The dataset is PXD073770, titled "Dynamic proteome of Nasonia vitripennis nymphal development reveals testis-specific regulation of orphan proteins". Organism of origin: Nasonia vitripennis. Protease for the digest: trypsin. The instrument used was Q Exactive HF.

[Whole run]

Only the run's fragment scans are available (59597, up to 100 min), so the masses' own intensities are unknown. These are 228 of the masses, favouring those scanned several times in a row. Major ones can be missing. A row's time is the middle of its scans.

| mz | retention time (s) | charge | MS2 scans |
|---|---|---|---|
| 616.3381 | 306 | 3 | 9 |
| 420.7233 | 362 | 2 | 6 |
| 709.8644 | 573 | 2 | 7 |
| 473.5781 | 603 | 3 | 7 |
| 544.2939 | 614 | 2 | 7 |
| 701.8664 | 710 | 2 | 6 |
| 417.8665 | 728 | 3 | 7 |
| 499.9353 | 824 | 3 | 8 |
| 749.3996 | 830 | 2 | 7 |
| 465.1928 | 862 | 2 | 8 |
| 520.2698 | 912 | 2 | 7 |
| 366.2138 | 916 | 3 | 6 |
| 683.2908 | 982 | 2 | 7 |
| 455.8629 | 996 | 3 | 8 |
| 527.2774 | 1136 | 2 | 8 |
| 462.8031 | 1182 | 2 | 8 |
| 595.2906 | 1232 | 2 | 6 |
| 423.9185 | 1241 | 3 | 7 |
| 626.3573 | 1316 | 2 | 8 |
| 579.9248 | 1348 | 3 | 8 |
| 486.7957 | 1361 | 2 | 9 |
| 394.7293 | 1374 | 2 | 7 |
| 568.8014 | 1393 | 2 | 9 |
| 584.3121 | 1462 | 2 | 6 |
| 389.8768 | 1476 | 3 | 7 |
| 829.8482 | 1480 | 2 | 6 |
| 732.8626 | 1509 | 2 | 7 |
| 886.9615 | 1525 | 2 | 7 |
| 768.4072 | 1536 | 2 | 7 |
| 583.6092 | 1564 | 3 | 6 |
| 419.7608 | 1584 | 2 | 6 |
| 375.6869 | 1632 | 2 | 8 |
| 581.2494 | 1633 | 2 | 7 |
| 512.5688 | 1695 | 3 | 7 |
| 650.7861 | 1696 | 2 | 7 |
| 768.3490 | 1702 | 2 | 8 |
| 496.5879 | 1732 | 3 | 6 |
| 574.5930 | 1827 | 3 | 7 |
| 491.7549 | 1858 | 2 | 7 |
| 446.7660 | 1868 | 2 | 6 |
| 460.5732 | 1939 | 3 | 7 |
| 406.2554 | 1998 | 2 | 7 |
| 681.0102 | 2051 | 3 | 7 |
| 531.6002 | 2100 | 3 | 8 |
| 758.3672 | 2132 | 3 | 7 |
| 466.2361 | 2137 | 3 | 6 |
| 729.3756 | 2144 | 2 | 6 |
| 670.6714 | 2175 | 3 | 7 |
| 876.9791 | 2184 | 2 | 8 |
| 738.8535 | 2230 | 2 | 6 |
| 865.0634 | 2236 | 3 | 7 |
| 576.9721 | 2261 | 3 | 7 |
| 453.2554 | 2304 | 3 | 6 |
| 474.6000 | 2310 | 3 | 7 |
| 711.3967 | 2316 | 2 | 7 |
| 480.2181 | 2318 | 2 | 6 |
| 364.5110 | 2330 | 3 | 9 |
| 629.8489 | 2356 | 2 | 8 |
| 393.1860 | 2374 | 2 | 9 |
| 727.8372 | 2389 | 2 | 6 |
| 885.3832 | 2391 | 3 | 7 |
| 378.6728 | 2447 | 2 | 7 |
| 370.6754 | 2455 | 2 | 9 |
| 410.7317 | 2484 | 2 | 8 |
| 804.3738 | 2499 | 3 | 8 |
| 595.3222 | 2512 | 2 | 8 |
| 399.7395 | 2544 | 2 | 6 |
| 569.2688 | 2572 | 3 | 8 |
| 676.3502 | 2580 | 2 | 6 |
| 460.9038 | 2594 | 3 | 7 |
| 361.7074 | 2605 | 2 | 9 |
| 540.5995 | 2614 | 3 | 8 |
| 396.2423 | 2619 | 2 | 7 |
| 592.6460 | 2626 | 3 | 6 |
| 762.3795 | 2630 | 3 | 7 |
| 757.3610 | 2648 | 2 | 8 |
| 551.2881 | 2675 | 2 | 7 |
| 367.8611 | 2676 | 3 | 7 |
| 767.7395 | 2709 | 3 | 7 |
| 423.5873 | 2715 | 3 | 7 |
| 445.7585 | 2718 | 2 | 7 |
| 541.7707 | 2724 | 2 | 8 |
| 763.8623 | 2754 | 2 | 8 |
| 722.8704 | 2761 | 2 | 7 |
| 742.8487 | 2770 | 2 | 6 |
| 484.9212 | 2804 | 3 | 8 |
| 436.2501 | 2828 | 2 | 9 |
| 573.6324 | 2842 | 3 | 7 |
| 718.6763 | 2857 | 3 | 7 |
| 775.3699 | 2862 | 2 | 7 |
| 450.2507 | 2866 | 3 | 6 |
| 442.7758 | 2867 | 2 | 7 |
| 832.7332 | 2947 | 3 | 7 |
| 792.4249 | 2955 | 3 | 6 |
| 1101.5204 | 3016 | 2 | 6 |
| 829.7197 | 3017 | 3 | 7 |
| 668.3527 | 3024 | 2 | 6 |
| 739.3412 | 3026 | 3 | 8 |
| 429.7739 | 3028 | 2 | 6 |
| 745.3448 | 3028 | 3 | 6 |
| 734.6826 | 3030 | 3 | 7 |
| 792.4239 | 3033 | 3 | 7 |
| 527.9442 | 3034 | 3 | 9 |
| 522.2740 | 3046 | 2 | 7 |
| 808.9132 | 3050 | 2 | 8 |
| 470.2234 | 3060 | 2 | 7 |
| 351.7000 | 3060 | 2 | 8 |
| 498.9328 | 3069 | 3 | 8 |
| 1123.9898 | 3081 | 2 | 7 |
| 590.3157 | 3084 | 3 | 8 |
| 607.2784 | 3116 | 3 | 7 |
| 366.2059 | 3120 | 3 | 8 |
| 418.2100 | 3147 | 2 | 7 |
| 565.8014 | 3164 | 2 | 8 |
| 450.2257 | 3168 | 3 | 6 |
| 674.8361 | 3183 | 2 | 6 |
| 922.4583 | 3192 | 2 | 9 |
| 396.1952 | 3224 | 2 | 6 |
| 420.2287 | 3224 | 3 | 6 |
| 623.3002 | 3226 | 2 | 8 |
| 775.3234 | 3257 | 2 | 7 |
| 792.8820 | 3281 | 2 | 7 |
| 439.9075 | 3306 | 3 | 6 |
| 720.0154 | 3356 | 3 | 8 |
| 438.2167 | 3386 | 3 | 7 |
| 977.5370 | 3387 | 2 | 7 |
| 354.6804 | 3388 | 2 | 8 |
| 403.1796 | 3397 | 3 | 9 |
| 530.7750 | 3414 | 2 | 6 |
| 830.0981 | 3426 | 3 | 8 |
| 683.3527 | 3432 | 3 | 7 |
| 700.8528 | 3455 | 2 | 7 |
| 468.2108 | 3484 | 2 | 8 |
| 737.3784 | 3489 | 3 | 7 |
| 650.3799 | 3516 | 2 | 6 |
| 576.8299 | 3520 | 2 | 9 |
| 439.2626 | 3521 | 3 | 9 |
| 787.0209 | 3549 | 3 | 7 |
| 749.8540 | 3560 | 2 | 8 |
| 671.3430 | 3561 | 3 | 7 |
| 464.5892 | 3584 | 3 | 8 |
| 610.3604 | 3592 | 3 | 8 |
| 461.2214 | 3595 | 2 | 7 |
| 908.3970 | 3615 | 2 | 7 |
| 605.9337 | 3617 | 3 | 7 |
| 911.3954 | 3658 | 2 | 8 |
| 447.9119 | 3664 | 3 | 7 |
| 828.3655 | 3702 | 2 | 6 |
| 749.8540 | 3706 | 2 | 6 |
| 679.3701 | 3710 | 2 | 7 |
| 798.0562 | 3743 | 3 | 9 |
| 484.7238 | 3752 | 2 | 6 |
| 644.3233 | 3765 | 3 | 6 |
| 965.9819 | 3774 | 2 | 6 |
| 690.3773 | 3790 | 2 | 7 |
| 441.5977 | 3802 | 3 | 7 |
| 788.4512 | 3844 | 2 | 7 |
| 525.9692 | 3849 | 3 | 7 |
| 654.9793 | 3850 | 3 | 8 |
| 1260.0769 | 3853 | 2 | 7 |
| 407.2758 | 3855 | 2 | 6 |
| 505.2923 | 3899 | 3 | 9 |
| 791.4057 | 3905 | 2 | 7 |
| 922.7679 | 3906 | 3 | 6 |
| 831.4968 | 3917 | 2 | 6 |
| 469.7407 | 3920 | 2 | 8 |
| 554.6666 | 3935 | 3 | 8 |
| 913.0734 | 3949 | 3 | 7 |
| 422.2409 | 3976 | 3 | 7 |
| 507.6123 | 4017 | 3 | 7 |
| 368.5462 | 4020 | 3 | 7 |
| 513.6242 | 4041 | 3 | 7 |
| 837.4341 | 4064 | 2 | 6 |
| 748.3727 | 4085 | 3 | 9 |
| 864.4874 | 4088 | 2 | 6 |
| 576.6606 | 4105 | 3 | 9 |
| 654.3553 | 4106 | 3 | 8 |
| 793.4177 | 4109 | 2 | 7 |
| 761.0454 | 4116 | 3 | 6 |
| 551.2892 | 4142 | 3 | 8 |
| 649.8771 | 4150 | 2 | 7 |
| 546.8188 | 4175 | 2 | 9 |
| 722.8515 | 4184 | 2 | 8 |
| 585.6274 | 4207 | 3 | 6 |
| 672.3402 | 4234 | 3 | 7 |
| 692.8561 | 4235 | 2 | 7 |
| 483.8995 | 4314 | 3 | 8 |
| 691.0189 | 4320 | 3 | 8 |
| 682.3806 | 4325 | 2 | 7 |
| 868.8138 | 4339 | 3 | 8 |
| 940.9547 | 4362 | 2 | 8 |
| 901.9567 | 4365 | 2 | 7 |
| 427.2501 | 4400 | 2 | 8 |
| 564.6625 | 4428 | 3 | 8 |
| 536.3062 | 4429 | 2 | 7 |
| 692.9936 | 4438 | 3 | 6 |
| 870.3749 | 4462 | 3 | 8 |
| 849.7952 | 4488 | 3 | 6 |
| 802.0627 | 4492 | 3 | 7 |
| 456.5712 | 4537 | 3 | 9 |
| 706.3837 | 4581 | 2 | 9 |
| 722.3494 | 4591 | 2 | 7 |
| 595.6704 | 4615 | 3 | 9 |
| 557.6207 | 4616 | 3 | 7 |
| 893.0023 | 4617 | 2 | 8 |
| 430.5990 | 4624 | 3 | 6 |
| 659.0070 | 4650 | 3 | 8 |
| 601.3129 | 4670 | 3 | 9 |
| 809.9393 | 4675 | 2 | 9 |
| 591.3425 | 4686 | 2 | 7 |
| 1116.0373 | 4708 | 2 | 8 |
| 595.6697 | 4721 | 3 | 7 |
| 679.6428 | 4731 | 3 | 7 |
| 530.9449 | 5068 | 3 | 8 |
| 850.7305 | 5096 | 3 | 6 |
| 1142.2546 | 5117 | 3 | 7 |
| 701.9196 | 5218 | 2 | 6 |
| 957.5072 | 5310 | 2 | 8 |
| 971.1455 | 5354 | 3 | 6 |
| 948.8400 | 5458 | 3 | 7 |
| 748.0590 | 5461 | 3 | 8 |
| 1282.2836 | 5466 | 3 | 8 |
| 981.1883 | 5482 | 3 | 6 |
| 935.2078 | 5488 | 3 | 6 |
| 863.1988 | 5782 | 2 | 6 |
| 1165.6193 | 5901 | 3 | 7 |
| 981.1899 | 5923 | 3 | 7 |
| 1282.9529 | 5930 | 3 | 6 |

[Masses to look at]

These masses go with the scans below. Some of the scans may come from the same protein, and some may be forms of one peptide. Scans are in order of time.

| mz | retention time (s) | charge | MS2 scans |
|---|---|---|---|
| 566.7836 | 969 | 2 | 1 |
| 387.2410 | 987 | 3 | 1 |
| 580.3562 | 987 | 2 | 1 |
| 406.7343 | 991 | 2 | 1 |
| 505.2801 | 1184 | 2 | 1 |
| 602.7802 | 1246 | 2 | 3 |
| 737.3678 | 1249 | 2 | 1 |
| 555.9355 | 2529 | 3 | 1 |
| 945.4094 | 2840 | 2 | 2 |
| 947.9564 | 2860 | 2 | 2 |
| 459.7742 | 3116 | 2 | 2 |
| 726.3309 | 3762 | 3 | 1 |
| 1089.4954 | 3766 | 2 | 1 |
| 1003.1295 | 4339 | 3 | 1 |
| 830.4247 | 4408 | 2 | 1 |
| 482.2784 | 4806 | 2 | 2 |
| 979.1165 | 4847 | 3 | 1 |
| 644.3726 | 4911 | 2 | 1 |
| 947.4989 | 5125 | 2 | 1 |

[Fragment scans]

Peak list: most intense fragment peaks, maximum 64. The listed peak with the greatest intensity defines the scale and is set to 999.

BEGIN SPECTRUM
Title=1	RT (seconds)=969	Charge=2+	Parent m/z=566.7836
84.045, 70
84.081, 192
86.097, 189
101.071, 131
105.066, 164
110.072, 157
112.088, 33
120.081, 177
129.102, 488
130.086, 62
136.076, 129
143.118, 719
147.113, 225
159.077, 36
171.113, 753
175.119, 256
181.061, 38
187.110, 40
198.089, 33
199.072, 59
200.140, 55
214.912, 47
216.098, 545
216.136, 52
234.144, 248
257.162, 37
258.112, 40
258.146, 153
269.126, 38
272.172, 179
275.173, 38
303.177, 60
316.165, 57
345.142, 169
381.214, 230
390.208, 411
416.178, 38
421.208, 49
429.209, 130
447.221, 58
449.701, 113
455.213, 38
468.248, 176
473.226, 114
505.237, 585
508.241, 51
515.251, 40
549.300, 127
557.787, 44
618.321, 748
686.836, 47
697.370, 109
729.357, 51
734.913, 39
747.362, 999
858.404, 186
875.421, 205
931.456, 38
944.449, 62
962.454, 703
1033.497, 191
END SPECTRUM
Sequences that fit:
1. VASQEIDSQR (99%)
Source protein: DNA replication licensing factor MCM3 (100115910, A0A7M7G1V1)
Labelled peaks:
m/z 175.119: y1
m/z 303.177: y2
m/z 390.208: y3
m/z 505.237: y4
m/z 618.321: y5
m/z 747.362: y6
m/z 875.421: y7
m/z 962.454: y8
m/z 1033.497: y9
m/z 171.113: b2
m/z 258.146: b3
m/z 515.251: b5
m/z 729.357: y6-H2O
m/z 429.209: y7-H2O²⁺
m/z 944.449: y8-H2O
m/z 508.241: y9-H2O²⁺
m/z 143.118: a2
m/z 159.077: internal AS
m/z 198.089: internal SQ-H2O
m/z 216.098: internal SQ
m/z 345.142: internal SQE
m/z 416.178: internal ASQE
m/z 84.045: Imm-E-H2O
m/z 86.097: Imm-L/I
m/z 101.071: Imm-Q
m/z 112.088: Imm-R-NH3

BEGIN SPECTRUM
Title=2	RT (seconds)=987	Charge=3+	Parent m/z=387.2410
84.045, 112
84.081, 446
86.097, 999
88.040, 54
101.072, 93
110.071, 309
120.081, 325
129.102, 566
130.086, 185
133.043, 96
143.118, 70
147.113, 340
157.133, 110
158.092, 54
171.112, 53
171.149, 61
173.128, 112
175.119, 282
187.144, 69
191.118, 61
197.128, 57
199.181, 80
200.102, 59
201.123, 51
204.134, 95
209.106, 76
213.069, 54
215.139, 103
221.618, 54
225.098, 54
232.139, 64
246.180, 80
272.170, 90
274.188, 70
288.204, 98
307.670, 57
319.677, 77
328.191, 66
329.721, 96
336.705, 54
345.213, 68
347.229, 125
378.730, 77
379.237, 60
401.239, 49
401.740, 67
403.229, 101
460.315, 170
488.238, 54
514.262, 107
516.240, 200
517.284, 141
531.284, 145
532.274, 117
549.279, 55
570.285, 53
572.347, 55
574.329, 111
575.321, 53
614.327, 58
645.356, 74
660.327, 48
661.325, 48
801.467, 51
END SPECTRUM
Sequences that fit:
1. KKSDQILTVK (99%)
Source protein: DNA replication licensing factor MCM3 (100115910, A0A7M7G1V1)
Labelled peaks:
m/z 147.113: y1
m/z 246.180: y2
m/z 347.229: y3
m/z 460.315: y4
m/z 129.102: b2²⁺
m/z 130.086: y1-NH3
m/z 221.618: b4-NH3²⁺
m/z 570.285: b5-NH3
m/z 84.045: Imm-Q-NH3
m/z 84.081: Imm-K-NH3
m/z 86.097: Imm-L/I
m/z 88.040: Imm-D
m/z 101.072: Imm-Q

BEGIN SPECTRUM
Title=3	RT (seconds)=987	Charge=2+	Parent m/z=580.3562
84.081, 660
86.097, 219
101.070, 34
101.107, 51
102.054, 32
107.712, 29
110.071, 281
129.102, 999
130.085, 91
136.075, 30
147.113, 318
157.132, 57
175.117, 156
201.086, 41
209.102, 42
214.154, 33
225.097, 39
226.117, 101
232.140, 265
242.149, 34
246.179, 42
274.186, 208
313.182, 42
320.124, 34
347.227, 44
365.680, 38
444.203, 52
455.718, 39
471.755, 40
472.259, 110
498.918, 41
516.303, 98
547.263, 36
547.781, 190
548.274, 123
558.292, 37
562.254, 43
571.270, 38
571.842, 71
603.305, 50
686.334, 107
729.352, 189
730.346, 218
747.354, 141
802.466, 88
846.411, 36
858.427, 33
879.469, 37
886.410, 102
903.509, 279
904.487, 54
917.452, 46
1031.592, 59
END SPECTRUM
Same neutral mass as scan 2, in a different charge state and at about the same time. Recurring here: scan 2's y1, y2 and y3.
Sequences that fit:
1. KKSDQILTVK (99%)
Source protein: DNA replication licensing factor MCM3 (100115910, A0A7M7G1V1)
Labelled peaks:
m/z 147.113: y1
m/z 246.179: y2
m/z 347.227: y3
m/z 903.509: y8
m/z 1031.592: y9
m/z 516.303: y9²⁺
m/z 129.102: y1-H2O
m/z 130.085: y1-NH3
m/z 101.107: a1
m/z 571.842: precursor-NH3²⁺
m/z 444.203: internal SDQI
m/z 84.081: Imm-K-NH3
m/z 86.097: Imm-L/I
m/z 101.070: Imm-Q

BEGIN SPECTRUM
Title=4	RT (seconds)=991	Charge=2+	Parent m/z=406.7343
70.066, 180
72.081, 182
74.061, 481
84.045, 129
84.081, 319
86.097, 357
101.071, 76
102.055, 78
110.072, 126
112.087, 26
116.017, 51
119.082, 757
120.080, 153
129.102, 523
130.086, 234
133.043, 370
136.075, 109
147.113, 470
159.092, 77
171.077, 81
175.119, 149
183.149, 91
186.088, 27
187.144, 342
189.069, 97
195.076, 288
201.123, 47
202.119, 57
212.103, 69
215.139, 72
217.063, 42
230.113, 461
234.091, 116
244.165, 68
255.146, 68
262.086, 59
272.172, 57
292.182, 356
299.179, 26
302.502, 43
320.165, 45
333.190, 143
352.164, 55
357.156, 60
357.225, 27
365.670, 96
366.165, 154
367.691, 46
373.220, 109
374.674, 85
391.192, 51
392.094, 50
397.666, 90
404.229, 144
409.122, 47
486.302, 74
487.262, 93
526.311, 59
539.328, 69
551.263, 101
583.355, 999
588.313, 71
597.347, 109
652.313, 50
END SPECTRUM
Sequences that fit:
1. TQPITPR (99%)
Source protein: DNA replication licensing factor MCM3 (100115910, A0A7M7G1V1)
Labelled peaks:
m/z 175.119: y1
m/z 272.172: y2
m/z 373.220: y3
m/z 486.302: y4
m/z 583.355: y5
m/z 292.182: y5²⁺
m/z 230.113: b2
m/z 255.146: y2-NH3
m/z 212.103: b2-H2O
m/z 74.061: a1
m/z 202.119: a2
m/z 70.066: Imm-P
m/z 84.045: Imm-Q-NH3
m/z 86.097: Imm-L/I
m/z 101.071: Imm-Q
m/z 112.087: Imm-R-NH3

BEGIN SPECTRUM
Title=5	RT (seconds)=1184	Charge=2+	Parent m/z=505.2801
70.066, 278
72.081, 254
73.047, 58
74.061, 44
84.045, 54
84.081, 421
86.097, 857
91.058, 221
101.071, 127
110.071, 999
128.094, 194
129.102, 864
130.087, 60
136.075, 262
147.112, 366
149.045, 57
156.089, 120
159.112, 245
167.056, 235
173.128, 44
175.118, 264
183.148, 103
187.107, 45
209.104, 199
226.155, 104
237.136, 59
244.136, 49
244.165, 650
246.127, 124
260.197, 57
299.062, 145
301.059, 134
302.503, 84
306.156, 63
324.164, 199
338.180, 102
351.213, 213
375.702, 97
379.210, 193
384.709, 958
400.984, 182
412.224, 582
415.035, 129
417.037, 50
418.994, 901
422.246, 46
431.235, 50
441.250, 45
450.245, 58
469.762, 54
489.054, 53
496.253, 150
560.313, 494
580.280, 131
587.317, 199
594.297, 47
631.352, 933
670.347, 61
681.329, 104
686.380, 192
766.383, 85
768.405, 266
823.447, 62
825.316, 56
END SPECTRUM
Sequences that fit:
1. AGIHASLNAR (99%)
Source protein: DNA replication licensing factor MCM3 (100115910, A0A7M7G1V1)
Labelled peaks:
m/z 175.118: y1
m/z 560.313: y5
m/z 631.352: y6
m/z 768.405: y7
m/z 384.709: y7²⁺
m/z 441.250: y8²⁺
m/z 469.762: y9²⁺
m/z 379.210: b4
m/z 450.245: b5
m/z 375.702: y7-H2O²⁺
m/z 101.071: a2
m/z 351.213: a4
m/z 86.097: Imm-L/I
m/z 110.071: Imm-H

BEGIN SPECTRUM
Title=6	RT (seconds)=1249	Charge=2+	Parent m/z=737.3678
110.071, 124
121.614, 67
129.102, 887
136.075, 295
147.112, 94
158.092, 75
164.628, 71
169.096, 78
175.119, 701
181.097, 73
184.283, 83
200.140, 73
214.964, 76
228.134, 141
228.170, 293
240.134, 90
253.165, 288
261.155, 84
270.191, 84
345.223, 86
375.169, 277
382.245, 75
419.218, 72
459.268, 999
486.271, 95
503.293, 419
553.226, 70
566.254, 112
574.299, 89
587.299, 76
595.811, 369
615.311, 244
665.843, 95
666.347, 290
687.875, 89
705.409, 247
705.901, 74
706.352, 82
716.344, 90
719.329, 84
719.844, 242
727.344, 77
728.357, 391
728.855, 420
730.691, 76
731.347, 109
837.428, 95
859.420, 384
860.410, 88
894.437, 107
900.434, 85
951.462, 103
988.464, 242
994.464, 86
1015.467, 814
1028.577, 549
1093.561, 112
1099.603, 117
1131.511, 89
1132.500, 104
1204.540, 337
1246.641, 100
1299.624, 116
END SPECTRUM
Sequences that fit:
1. LRSEEGVEDNVAR (99%)
Source protein: DNA replication licensing factor MCM3 (100115910, A0A7M7G1V1)
Labelled peaks:
m/z 175.119: y1
m/z 345.223: y3
m/z 459.268: y4
m/z 574.299: y5
m/z 859.420: y8
m/z 988.464: y9
m/z 1204.540: y11
m/z 270.191: b2
m/z 486.271: b4
m/z 615.311: b5
m/z 900.434: b8
m/z 1015.467: b9
m/z 1299.624: b12
m/z 158.092: y1-NH3
m/z 253.165: b2-NH3
m/z 728.357: precursor-H2O²⁺
m/z 728.855: precursor-NH3²⁺

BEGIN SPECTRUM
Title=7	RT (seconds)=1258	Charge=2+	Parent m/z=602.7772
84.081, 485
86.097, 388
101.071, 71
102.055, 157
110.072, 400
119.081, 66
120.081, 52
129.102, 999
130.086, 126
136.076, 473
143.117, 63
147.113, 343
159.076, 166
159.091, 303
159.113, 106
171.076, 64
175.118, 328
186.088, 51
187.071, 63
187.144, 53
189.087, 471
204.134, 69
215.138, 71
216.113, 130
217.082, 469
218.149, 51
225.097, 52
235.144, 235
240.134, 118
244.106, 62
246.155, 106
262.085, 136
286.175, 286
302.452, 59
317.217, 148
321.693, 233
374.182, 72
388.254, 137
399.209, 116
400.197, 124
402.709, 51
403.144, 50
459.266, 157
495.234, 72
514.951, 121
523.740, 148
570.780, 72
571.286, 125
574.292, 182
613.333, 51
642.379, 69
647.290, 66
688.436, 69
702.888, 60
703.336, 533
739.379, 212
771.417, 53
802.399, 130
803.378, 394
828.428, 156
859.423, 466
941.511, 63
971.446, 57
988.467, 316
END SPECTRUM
Relative to scan 6, this peptide measures about 269.18 Da lighter. Recurring here: scan 6's y1, y4, y5, y8 and y9. Moved by the same mass: scan 6's b4 to 217.082 (b2 here).
Sequences that fit:
1. SEEGVEDNVAR (99%)
Source protein: DNA replication licensing factor MCM3 (100115910, A0A7M7G1V1)
Labelled peaks:
m/z 175.118: y1
m/z 246.155: y2
m/z 459.266: y4
m/z 574.292: y5
m/z 703.336: y6
m/z 802.399: y7
m/z 859.423: y8
m/z 988.467: y9
m/z 217.082: b2
m/z 403.144: b4
m/z 971.446: y9-NH3
m/z 189.087: a2
m/z 102.055: Imm-E

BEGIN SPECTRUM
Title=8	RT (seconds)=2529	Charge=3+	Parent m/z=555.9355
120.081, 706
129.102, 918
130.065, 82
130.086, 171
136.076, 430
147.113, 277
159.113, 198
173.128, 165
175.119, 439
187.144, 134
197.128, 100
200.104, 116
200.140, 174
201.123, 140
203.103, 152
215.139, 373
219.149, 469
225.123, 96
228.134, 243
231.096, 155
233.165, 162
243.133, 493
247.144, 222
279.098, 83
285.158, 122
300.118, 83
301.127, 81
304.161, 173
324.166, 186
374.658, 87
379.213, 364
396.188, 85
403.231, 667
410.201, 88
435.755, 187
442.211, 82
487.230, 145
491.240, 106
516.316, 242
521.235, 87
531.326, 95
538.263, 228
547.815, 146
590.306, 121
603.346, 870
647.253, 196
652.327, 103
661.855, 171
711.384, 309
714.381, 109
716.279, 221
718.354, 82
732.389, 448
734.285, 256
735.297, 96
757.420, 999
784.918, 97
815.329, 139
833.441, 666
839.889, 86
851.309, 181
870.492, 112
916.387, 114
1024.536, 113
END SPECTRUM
Sequences that fit:
1. SVHYC[Carbamidomethyl]SVTESIVER (99%)
Source protein: DNA replication licensing factor MCM3 (100115910, A0A7M7G1V1)
Labelled peaks:
m/z 175.119: y1
m/z 304.161: y2
m/z 403.231: y3
m/z 516.316: y4
m/z 603.346: y5
m/z 732.389: y6
m/z 833.441: y7
m/z 324.166: b3
m/z 487.230: b4
m/z 647.253: b5
m/z 734.285: b6
m/z 714.381: y6-H2O
m/z 716.279: b6-H2O
m/z 916.387: b8-H2O
m/z 159.113: a2
m/z 136.076: Imm-Y

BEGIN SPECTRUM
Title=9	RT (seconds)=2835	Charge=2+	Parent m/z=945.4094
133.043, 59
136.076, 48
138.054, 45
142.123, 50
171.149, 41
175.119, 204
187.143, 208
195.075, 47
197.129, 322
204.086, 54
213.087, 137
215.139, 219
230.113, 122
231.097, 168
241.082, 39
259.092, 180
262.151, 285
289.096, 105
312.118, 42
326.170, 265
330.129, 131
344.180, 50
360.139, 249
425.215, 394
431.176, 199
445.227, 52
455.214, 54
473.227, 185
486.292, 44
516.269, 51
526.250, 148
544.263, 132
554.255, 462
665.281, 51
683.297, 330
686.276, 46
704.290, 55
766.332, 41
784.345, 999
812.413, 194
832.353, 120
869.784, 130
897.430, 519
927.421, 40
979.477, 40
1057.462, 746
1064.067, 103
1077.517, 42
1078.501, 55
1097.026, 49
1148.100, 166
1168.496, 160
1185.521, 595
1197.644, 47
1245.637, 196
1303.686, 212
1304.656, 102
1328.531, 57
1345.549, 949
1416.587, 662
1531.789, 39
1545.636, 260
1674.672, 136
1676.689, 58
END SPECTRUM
Sequences that fit:
1. LTEEAC[Carbamidomethyl]QC[Carbamidomethyl]ITEEYSR with an M+1 precursor (99%)
Source protein: DNA replication licensing factor MCM3 (100115910, A0A7M7G1V1)
Labelled peaks:
m/z 175.119: y1
m/z 262.151: y2
m/z 425.215: y3
m/z 554.255: y4
m/z 683.297: y5
m/z 784.345: y6
m/z 897.430: y7
m/z 1057.462: y8
m/z 1185.521: y9
m/z 1345.549: y10
m/z 1416.587: y11
m/z 1545.636: y12
m/z 1674.672: y13
m/z 215.139: b2
m/z 344.180: b3
m/z 473.227: b4
m/z 544.263: b5
m/z 704.290: b6
m/z 832.353: b7
m/z 665.281: y5-H2O
m/z 766.332: y6-H2O
m/z 1168.496: y9-NH3
m/z 1328.531: y10-NH3
m/z 197.129: b2-H2O
m/z 326.170: b3-H2O
m/z 455.214: b4-H2O
m/z 526.250: b5-H2O
m/z 686.276: b6-H2O
m/z 187.143: a2
m/z 445.227: a4
m/z 516.269: a5
m/z 213.087: internal TE-H2O
m/z 231.097: internal TE
m/z 241.082: internal EE-H2O
m/z 259.092: internal EE
m/z 289.096: internal C[Carbamidomethyl]Q
m/z 312.118: internal EEA-H2O
m/z 330.129: internal EEA
m/z 360.139: internal TEE
m/z 431.176: internal TEEA
m/z 133.043: Imm-C(cam)
m/z 136.076: Imm-Y

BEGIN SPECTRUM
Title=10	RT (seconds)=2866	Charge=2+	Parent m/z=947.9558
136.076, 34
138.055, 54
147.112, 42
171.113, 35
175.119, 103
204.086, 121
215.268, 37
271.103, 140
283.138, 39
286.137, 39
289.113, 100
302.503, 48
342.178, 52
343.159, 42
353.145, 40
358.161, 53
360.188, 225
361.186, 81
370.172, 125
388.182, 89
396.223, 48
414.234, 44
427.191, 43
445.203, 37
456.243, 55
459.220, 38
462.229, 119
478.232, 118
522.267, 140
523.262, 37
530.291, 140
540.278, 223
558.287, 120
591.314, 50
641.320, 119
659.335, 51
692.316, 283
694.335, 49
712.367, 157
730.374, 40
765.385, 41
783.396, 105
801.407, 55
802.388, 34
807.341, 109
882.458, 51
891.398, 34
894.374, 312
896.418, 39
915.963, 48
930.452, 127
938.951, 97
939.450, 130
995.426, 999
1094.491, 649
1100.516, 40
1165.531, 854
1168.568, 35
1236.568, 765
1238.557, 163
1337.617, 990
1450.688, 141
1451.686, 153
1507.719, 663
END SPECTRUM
Sequences that fit:
1. GSSGVGLTAAVTSDTETGER (99%)
Source protein: DNA replication licensing factor MCM3 (100115910, A0A7M7G1V1)
Labelled peaks:
m/z 175.119: y1
m/z 361.186: y3
m/z 462.229: y4
m/z 692.316: y6
m/z 807.341: y7
m/z 894.374: y8
m/z 995.426: y9
m/z 1094.491: y10
m/z 1165.531: y11
m/z 1236.568: y12
m/z 1337.617: y13
m/z 1450.688: y14
m/z 1507.719: y15
m/z 289.113: b4
m/z 388.182: b5
m/z 445.203: b6
m/z 558.287: b7
m/z 659.335: b8
m/z 730.374: b9
m/z 801.407: b10
m/z 271.103: b4-H2O
m/z 370.172: b5-H2O
m/z 427.191: b6-H2O
m/z 540.278: b7-H2O
m/z 641.320: b8-H2O
m/z 712.367: b9-H2O
m/z 783.396: b10-H2O
m/z 882.458: b11-H2O
m/z 360.188: a5
m/z 530.291: a7
m/z 938.951: precursor-H2O²⁺
m/z 171.113: internal GL
m/z 939.450: precursor-H2O²⁺ 13C
m/z 1451.686: y14 13C

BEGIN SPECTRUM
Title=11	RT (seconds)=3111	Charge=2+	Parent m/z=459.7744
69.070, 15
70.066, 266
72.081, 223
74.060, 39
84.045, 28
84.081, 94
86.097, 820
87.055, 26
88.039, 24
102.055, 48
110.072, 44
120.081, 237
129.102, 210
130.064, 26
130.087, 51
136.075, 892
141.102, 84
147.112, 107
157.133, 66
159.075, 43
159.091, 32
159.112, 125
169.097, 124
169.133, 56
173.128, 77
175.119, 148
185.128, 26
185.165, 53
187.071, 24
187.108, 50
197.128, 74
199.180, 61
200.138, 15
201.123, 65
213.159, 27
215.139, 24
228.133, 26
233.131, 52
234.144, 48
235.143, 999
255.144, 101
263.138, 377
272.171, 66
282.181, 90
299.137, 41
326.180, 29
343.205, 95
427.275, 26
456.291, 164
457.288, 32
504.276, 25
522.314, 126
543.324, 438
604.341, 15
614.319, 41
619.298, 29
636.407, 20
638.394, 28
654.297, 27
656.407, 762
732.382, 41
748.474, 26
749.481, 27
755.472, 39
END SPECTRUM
Sequences that fit:
1. YVLSIAPR (99%)
Source protein: DNA replication licensing factor MCM3 (100115910, A0A7M7G1V1)
Labelled peaks:
m/z 175.119: y1
m/z 272.171: y2
m/z 343.205: y3
m/z 456.291: y4
m/z 543.324: y5
m/z 656.407: y6
m/z 755.472: y7
m/z 263.138: b2
m/z 255.144: y2-NH3
m/z 326.180: y3-NH3
m/z 638.394: y6-H2O
m/z 235.143: a2
m/z 141.102: internal AP-CO
m/z 157.133: internal IA-CO
m/z 169.097: internal AP
m/z 173.128: internal LS-CO
m/z 185.128: internal IA
m/z 185.165: internal VL-CO
m/z 201.123: internal LS
m/z 213.159: internal VL
m/z 282.181: internal IAP
m/z 70.066: Imm-P
m/z 72.081: Imm-V
m/z 86.097: Imm-L/I
m/z 136.075: Imm-Y

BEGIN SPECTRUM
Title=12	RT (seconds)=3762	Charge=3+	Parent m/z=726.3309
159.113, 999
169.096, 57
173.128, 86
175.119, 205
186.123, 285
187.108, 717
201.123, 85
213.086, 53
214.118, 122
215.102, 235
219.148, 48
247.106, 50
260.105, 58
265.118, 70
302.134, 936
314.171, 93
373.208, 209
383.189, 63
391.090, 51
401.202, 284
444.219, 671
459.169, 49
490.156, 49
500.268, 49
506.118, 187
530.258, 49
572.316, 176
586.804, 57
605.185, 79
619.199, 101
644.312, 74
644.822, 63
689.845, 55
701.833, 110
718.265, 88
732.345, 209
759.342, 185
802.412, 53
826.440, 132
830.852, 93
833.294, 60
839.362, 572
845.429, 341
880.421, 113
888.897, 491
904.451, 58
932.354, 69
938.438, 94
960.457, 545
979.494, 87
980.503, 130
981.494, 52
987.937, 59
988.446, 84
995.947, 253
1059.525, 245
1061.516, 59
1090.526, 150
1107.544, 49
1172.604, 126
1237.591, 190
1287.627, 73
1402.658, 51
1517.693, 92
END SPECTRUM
Sequences that fit:
1. SVDVVC[Carbamidomethyl]DDDLVDLC[Carbamidomethyl]KPGDR (99%)
Source protein: DNA replication licensing factor MCM3 (100115910, A0A7M7G1V1)
Labelled peaks:
m/z 175.119: y1
m/z 444.219: y4
m/z 572.316: y5
m/z 732.345: y6
m/z 845.429: y7
m/z 960.457: y8
m/z 1059.525: y9
m/z 530.258: y9²⁺
m/z 1172.604: y10
m/z 586.804: y10²⁺
m/z 1287.627: y11
m/z 644.312: y11²⁺
m/z 1402.658: y12
m/z 701.833: y12²⁺
m/z 1517.693: y13
m/z 759.342: y13²⁺
m/z 839.362: y14²⁺
m/z 888.897: y15²⁺
m/z 938.438: y16²⁺
m/z 995.947: y17²⁺
m/z 187.108: b2
m/z 302.134: b3
m/z 401.202: b4
m/z 500.268: b5
m/z 830.852: y14-NH3²⁺
m/z 169.096: b2-H2O
m/z 383.189: b4-H2O
m/z 159.113: a2
m/z 373.208: a4
m/z 215.102: internal VD
m/z 260.105: internal VC[Carbamidomethyl]
m/z 314.171: internal VDV
m/z 391.090: internal C[Carbamidomethyl]DD
m/z 459.169: internal DDDL
m/z 490.156: internal VC[Carbamidomethyl]DD
m/z 506.118: internal C[Carbamidomethyl]DDD

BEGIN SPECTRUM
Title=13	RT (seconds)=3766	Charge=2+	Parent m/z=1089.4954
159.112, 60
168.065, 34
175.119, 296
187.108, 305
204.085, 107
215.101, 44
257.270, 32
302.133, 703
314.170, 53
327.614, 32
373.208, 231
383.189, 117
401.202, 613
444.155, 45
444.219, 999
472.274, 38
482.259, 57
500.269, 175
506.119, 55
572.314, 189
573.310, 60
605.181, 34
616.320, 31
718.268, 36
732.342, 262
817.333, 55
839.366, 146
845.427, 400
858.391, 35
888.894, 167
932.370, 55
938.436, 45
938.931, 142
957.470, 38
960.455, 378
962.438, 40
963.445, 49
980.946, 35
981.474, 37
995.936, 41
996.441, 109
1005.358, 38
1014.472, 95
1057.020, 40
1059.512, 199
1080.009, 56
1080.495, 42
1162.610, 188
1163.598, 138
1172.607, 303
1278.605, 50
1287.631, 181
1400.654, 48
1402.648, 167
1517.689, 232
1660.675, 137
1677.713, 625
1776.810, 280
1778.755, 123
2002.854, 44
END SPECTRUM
Sequences that fit:
1. SVDVVC[Carbamidomethyl]DDDLVDLC[Carbamidomethyl]KPGDR with an M+1 precursor (99%)
Source protein: DNA replication licensing factor MCM3 (100115910, A0A7M7G1V1)
Labelled peaks:
m/z 175.119: y1
m/z 444.219: y4
m/z 572.314: y5
m/z 732.342: y6
m/z 845.427: y7
m/z 960.455: y8
m/z 1059.512: y9
m/z 1172.607: y10
m/z 1287.631: y11
m/z 1402.648: y12
m/z 1517.689: y13
m/z 1677.713: y14
m/z 839.366: y14²⁺
m/z 888.894: y15²⁺
m/z 938.436: y16²⁺
m/z 995.936: y17²⁺
m/z 187.108: b2
m/z 302.133: b3
m/z 401.202: b4
m/z 500.269: b5
m/z 2002.854: b18
m/z 1660.675: y14-NH3
m/z 383.189: b4-H2O
m/z 482.259: b5-H2O
m/z 858.391: b15-H2O²⁺
m/z 159.112: a2
m/z 373.208: a4
m/z 472.274: a5
m/z 215.101: internal VD
m/z 314.170: internal VDV
m/z 506.119: internal C[Carbamidomethyl]DDD
m/z 938.931: y16²⁺ 13C
m/z 996.441: y17²⁺ 13C

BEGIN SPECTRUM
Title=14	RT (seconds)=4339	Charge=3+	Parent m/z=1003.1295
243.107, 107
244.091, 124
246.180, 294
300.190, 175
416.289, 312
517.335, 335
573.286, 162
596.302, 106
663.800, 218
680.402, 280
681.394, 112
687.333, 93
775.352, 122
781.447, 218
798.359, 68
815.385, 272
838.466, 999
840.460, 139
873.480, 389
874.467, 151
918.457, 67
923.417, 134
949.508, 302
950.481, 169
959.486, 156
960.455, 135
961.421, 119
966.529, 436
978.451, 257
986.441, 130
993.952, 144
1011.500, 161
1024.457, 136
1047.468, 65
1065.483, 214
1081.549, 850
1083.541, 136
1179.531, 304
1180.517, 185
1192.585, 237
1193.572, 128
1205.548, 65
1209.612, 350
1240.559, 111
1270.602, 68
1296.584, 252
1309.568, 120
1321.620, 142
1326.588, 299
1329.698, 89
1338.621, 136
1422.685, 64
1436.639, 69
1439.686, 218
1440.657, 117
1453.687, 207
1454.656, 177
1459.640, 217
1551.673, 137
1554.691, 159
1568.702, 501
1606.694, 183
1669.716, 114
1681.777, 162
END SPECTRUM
Sequences that fit:
1. SKDLENQYSNFLDDEQDQGTYTGLVK (99%)
Source protein: DNA replication licensing factor MCM3 (100115910, A0A7M7G1V1)
Labelled peaks:
m/z 246.180: y2
m/z 416.289: y4
m/z 517.335: y5
m/z 680.402: y6
m/z 781.447: y7
m/z 838.466: y8
m/z 966.529: y9
m/z 1081.549: y10
m/z 1209.612: y11
m/z 1453.687: y13
m/z 1568.702: y14
m/z 1681.777: y15
m/z 573.286: b5
m/z 687.333: b6
m/z 815.385: b7
m/z 978.451: b8
m/z 1065.483: b9
m/z 1179.531: b10
m/z 1326.588: b11
m/z 663.800: b11²⁺
m/z 1439.686: b12
m/z 1554.691: b13
m/z 1669.716: b14
m/z 949.508: y9-NH3
m/z 1192.585: y11-NH3
m/z 596.302: y11-H2O²⁺
m/z 1321.620: y12-NH3
m/z 1436.639: y13-NH3
m/z 1551.673: y14-NH3
m/z 798.359: b7-NH3
m/z 960.455: b8-H2O
m/z 961.421: b8-NH3
m/z 1047.468: b9-H2O
m/z 1309.568: b11-NH3
m/z 243.107: internal NQ
m/z 244.091: internal EN

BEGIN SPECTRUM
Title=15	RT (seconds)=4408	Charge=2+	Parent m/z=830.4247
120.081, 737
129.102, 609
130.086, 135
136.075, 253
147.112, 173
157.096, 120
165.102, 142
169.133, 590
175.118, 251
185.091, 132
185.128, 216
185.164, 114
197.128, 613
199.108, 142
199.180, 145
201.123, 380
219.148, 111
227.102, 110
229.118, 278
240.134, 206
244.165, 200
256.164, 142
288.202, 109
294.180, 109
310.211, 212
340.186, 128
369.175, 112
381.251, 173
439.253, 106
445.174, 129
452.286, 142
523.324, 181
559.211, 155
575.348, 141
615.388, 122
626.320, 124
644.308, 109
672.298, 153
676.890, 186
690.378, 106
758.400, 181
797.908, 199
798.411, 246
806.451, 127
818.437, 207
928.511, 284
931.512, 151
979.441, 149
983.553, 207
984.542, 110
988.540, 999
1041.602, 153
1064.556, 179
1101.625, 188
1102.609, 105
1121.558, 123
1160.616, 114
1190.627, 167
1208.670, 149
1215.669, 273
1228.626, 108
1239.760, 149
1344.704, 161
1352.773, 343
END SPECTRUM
Sequences that fit:
1. SPMENIGLQDSLLSR (98%)
Source protein: DNA replication licensing factor MCM3 (100115910, A0A7M7G1V1)
Labelled peaks:
m/z 175.118: y1
m/z 575.348: y5
m/z 690.378: y6
m/z 818.437: y7
m/z 931.512: y8
m/z 988.540: y9
m/z 1101.625: y10
m/z 1215.669: y11
m/z 1344.704: y12
m/z 185.091: b2
m/z 445.174: b4
m/z 559.211: b5
m/z 672.298: b6
m/z 157.096: a2
m/z 644.308: a6

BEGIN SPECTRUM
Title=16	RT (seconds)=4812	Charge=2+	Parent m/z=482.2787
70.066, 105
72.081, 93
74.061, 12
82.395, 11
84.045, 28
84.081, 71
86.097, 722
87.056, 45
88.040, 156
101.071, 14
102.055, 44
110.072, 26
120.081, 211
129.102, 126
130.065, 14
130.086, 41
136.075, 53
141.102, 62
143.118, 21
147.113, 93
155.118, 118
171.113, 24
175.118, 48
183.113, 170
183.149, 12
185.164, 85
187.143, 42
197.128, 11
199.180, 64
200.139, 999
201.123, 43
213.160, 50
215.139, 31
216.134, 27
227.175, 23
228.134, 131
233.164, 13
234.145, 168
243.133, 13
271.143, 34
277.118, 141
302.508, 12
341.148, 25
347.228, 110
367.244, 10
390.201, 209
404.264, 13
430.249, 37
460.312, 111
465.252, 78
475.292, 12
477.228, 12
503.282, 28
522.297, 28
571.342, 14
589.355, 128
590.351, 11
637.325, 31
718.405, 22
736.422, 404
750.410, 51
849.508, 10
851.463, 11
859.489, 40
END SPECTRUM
Sequences that fit:
1. NIFELLSK (99%)
Source protein: DNA replication licensing factor MCM3 (100115910, A0A7M7G1V1)
Labelled peaks:
m/z 147.113: y1
m/z 234.145: y2
m/z 347.228: y3
m/z 460.312: y4
m/z 589.355: y5
m/z 736.422: y6
m/z 849.508: y7
m/z 228.134: b2
m/z 129.102: y1-H2O
m/z 130.086: y1-NH3
m/z 216.134: y2-H2O
m/z 571.342: y5-H2O
m/z 87.056: a1
m/z 200.139: a2
m/z 183.113: internal LS-H2O
m/z 199.180: internal LL-CO
m/z 201.123: internal LS
m/z 215.139: internal EL-CO
m/z 227.175: internal LL
m/z 243.133: internal EL
m/z 277.118: internal FE
m/z 390.201: internal IFE
m/z 503.282: internal IFEL
m/z 84.045: Imm-E-H2O
m/z 84.081: Imm-K-NH3
m/z 86.097: Imm-L/I
m/z 102.055: Imm-E
m/z 120.081: Imm-F

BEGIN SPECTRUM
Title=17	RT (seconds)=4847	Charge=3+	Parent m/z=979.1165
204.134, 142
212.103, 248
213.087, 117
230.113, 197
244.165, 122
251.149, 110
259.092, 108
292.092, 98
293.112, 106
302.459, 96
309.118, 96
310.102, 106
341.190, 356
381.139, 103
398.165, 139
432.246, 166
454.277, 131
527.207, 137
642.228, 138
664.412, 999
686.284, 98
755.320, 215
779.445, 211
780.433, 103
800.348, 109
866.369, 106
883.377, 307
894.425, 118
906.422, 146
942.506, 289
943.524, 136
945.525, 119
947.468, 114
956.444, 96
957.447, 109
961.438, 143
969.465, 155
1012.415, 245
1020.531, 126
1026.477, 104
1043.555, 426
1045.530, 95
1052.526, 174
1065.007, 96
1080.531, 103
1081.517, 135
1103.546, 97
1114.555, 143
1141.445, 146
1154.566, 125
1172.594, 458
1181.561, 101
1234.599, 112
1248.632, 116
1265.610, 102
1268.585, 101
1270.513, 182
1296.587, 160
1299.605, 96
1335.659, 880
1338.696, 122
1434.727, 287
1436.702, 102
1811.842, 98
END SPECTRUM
Sequences that fit:
1. NPDAEDLQEEETQVYETYDPLLHGK with an M+2 precursor (95%)
Source protein: DNA replication licensing factor MCM3 (100115910, A0A7M7G1V1)
Labelled peaks:
m/z 204.134: y2
m/z 341.190: y3
m/z 454.277: y4
m/z 664.412: y6
m/z 779.445: y7
m/z 942.506: y8
m/z 1043.555: y9
m/z 1172.594: y10
m/z 1335.659: y11
m/z 1434.727: y12
m/z 1268.585: y21²⁺
m/z 212.103: b2
m/z 398.165: b4
m/z 527.207: b5
m/z 642.228: b6
m/z 755.320: b7
m/z 883.377: b8
m/z 1012.415: b9
m/z 1141.445: b10
m/z 1270.513: b11
m/z 1154.566: y10-H2O
m/z 1081.517: y18-NH3²⁺
m/z 309.118: b3-H2O
m/z 310.102: b3-NH3
m/z 381.139: b4-NH3
m/z 213.087: internal PD
m/z 230.113: internal TQ
m/z 251.149: internal LH
m/z 259.092: internal EE
m/z 293.112: internal YE

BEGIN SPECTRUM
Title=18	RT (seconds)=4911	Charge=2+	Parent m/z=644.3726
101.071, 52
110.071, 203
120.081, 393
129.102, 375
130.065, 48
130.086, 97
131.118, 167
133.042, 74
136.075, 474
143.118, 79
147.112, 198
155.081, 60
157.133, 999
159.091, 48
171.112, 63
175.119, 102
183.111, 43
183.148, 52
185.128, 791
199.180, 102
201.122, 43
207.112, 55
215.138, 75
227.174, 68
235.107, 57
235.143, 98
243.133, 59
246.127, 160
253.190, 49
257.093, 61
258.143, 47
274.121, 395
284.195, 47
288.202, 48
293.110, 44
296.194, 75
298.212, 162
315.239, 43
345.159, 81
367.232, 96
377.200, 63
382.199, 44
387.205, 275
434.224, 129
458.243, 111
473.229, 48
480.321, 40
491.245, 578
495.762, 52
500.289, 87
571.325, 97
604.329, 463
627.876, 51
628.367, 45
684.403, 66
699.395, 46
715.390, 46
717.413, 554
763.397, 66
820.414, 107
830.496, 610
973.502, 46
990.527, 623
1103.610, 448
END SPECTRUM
Sequences that fit:
1. AILC[Carbamidomethyl]LLLGGTEK (99%)
Source protein: DNA replication licensing factor MCM3 (100115910, A0A7M7G1V1)
Labelled peaks:
m/z 147.112: y1
m/z 377.200: y3
m/z 434.224: y4
m/z 491.245: y5
m/z 604.329: y6
m/z 717.413: y7
m/z 830.496: y8
m/z 990.527: y9
m/z 495.762: y9²⁺
m/z 1103.610: y10
m/z 185.128: b2
m/z 298.212: b3
m/z 458.243: b4
m/z 571.325: b5
m/z 684.403: b6
m/z 129.102: y1-H2O
m/z 130.086: y1-NH3
m/z 258.143: y2-H2O
m/z 473.229: y5-H2O
m/z 973.502: y9-NH3
m/z 157.133: a2
m/z 143.118: internal LG-CO
m/z 171.112: internal LG
m/z 199.180: internal IL-CO
m/z 227.174: internal IL
m/z 246.127: internal LC[Carbamidomethyl]-CO
m/z 274.121: internal LC[Carbamidomethyl]
m/z 284.195: internal LLG
m/z 387.205: internal ILC[Carbamidomethyl]
m/z 500.289: internal ILC[Carbamidomethyl]L
m/z 133.042: Imm-C(cam)

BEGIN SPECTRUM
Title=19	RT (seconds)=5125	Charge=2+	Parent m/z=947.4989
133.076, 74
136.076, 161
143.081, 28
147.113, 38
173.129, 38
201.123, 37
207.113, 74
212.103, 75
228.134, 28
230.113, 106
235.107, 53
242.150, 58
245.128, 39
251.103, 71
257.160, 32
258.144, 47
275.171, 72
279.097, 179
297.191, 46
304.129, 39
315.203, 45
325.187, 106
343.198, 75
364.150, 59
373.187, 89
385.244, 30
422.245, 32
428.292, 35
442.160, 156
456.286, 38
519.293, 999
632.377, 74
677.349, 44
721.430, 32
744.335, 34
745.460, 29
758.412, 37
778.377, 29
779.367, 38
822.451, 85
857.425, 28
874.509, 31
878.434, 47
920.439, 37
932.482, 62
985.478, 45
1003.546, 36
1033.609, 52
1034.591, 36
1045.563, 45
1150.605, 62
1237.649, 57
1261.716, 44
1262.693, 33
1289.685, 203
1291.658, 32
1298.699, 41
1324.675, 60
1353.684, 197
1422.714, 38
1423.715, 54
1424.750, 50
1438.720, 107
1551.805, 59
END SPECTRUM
Sequences that fit:
1. AASLLNSSFEELIPFQK (99%)
Source protein: DNA replication licensing factor MCM3 (100115910, A0A7M7G1V1)
Labelled peaks:
m/z 147.113: y1
m/z 275.171: y2
m/z 519.293: y4
m/z 632.377: y5
m/z 745.460: y6
m/z 874.509: y7
m/z 1003.546: y8
m/z 1150.605: y9
m/z 1237.649: y10
m/z 1324.675: y11
m/z 1438.720: y12
m/z 1551.805: y13
m/z 143.081: b2
m/z 230.113: b3
m/z 343.198: b4
m/z 456.286: b5
m/z 257.160: y2-H2O
m/z 258.144: y2-NH3
m/z 212.103: b3-H2O
m/z 325.187: b4-H2O
m/z 315.203: a4
m/z 173.129: internal SL-CO
m/z 201.123: internal SL
m/z 207.113: internal SF-CO
m/z 228.134: internal LN
m/z 235.107: internal SF
m/z 245.128: internal PF
m/z 364.150: internal SFE
m/z 373.187: internal PFQ
m/z 385.244: internal ASLL
Another precursor seems to contribute: DYYVPSALQLFSTSM[Oxidation]R (2+, m/z 947.46): b2 279.097, b3 442.160, y6 744.335, y8 985.478, y12 1353.684

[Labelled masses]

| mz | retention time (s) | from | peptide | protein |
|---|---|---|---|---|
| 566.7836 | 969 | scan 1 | VASQEIDSQR | DNA replication licensing factor MCM3 (A0A7M7G1V1) |
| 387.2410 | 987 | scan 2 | KKSDQILTVK | DNA replication licensing factor MCM3 (A0A7M7G1V1) |
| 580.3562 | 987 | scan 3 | KKSDQILTVK | DNA replication licensing factor MCM3 (A0A7M7G1V1) |
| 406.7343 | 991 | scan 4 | TQPITPR | DNA replication licensing factor MCM3 (A0A7M7G1V1) |
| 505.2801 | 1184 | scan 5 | AGIHASLNAR | DNA replication licensing factor MCM3 (A0A7M7G1V1) |
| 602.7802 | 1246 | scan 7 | SEEGVEDNVAR | DNA replication licensing factor MCM3 (A0A7M7G1V1) |
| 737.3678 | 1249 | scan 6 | LRSEEGVEDNVAR | DNA replication licensing factor MCM3 (A0A7M7G1V1) |
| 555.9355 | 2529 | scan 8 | SVHYC[Carbamidomethyl]SVTESIVER | DNA replication licensing factor MCM3 (A0A7M7G1V1) |
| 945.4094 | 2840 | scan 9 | LTEEAC[Carbamidomethyl]QC[Carbamidomethyl]ITEEYSR with an M+1 precursor | DNA replication licensing factor MCM3 (A0A7M7G1V1) |
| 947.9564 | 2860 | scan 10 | GSSGVGLTAAVTSDTETGER | DNA replication licensing factor MCM3 (A0A7M7G1V1) |
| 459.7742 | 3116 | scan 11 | YVLSIAPR | DNA replication licensing factor MCM3 (A0A7M7G1V1) |
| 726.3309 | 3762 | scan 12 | SVDVVC[Carbamidomethyl]DDDLVDLC[Carbamidomethyl]KPGDR | DNA replication licensing factor MCM3 (A0A7M7G1V1) |
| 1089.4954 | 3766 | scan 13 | SVDVVC[Carbamidomethyl]DDDLVDLC[Carbamidomethyl]KPGDR with an M+1 precursor | DNA replication licensing factor MCM3 (A0A7M7G1V1) |
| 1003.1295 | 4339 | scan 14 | SKDLENQYSNFLDDEQDQGTYTGLVK | DNA replication licensing factor MCM3 (A0A7M7G1V1) |
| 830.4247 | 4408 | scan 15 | SPMENIGLQDSLLSR | DNA replication licensing factor MCM3 (A0A7M7G1V1) |
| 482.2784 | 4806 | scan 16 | NIFELLSK | DNA replication licensing factor MCM3 (A0A7M7G1V1) |
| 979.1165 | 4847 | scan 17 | NPDAEDLQEEETQVYETYDPLLHGK with an M+2 precursor | DNA replication licensing factor MCM3 (A0A7M7G1V1) |
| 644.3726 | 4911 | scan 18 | AILC[Carbamidomethyl]LLLGGTEK | DNA replication licensing factor MCM3 (A0A7M7G1V1) |
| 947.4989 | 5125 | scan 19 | AASLLNSSFEELIPFQK | DNA replication licensing factor MCM3 (A0A7M7G1V1) |

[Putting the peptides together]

- Scans 1, 2, 3, 4, 5, 6, 7, 8, 9, 10, 11, 12, 13, 14, 15, 16, 17, 18 and 19: 17 peptides of DNA replication licensing factor MCM3 (100115910, A0A7M7G1V1). These scans cover residues 10-35, 60-76, 142-155, 214-232, 293-300, 315-326, 356-363, 371-390, 435-444, 463-477, 530-554, 557-566, 582-616 and 742-751 of its 816 residues.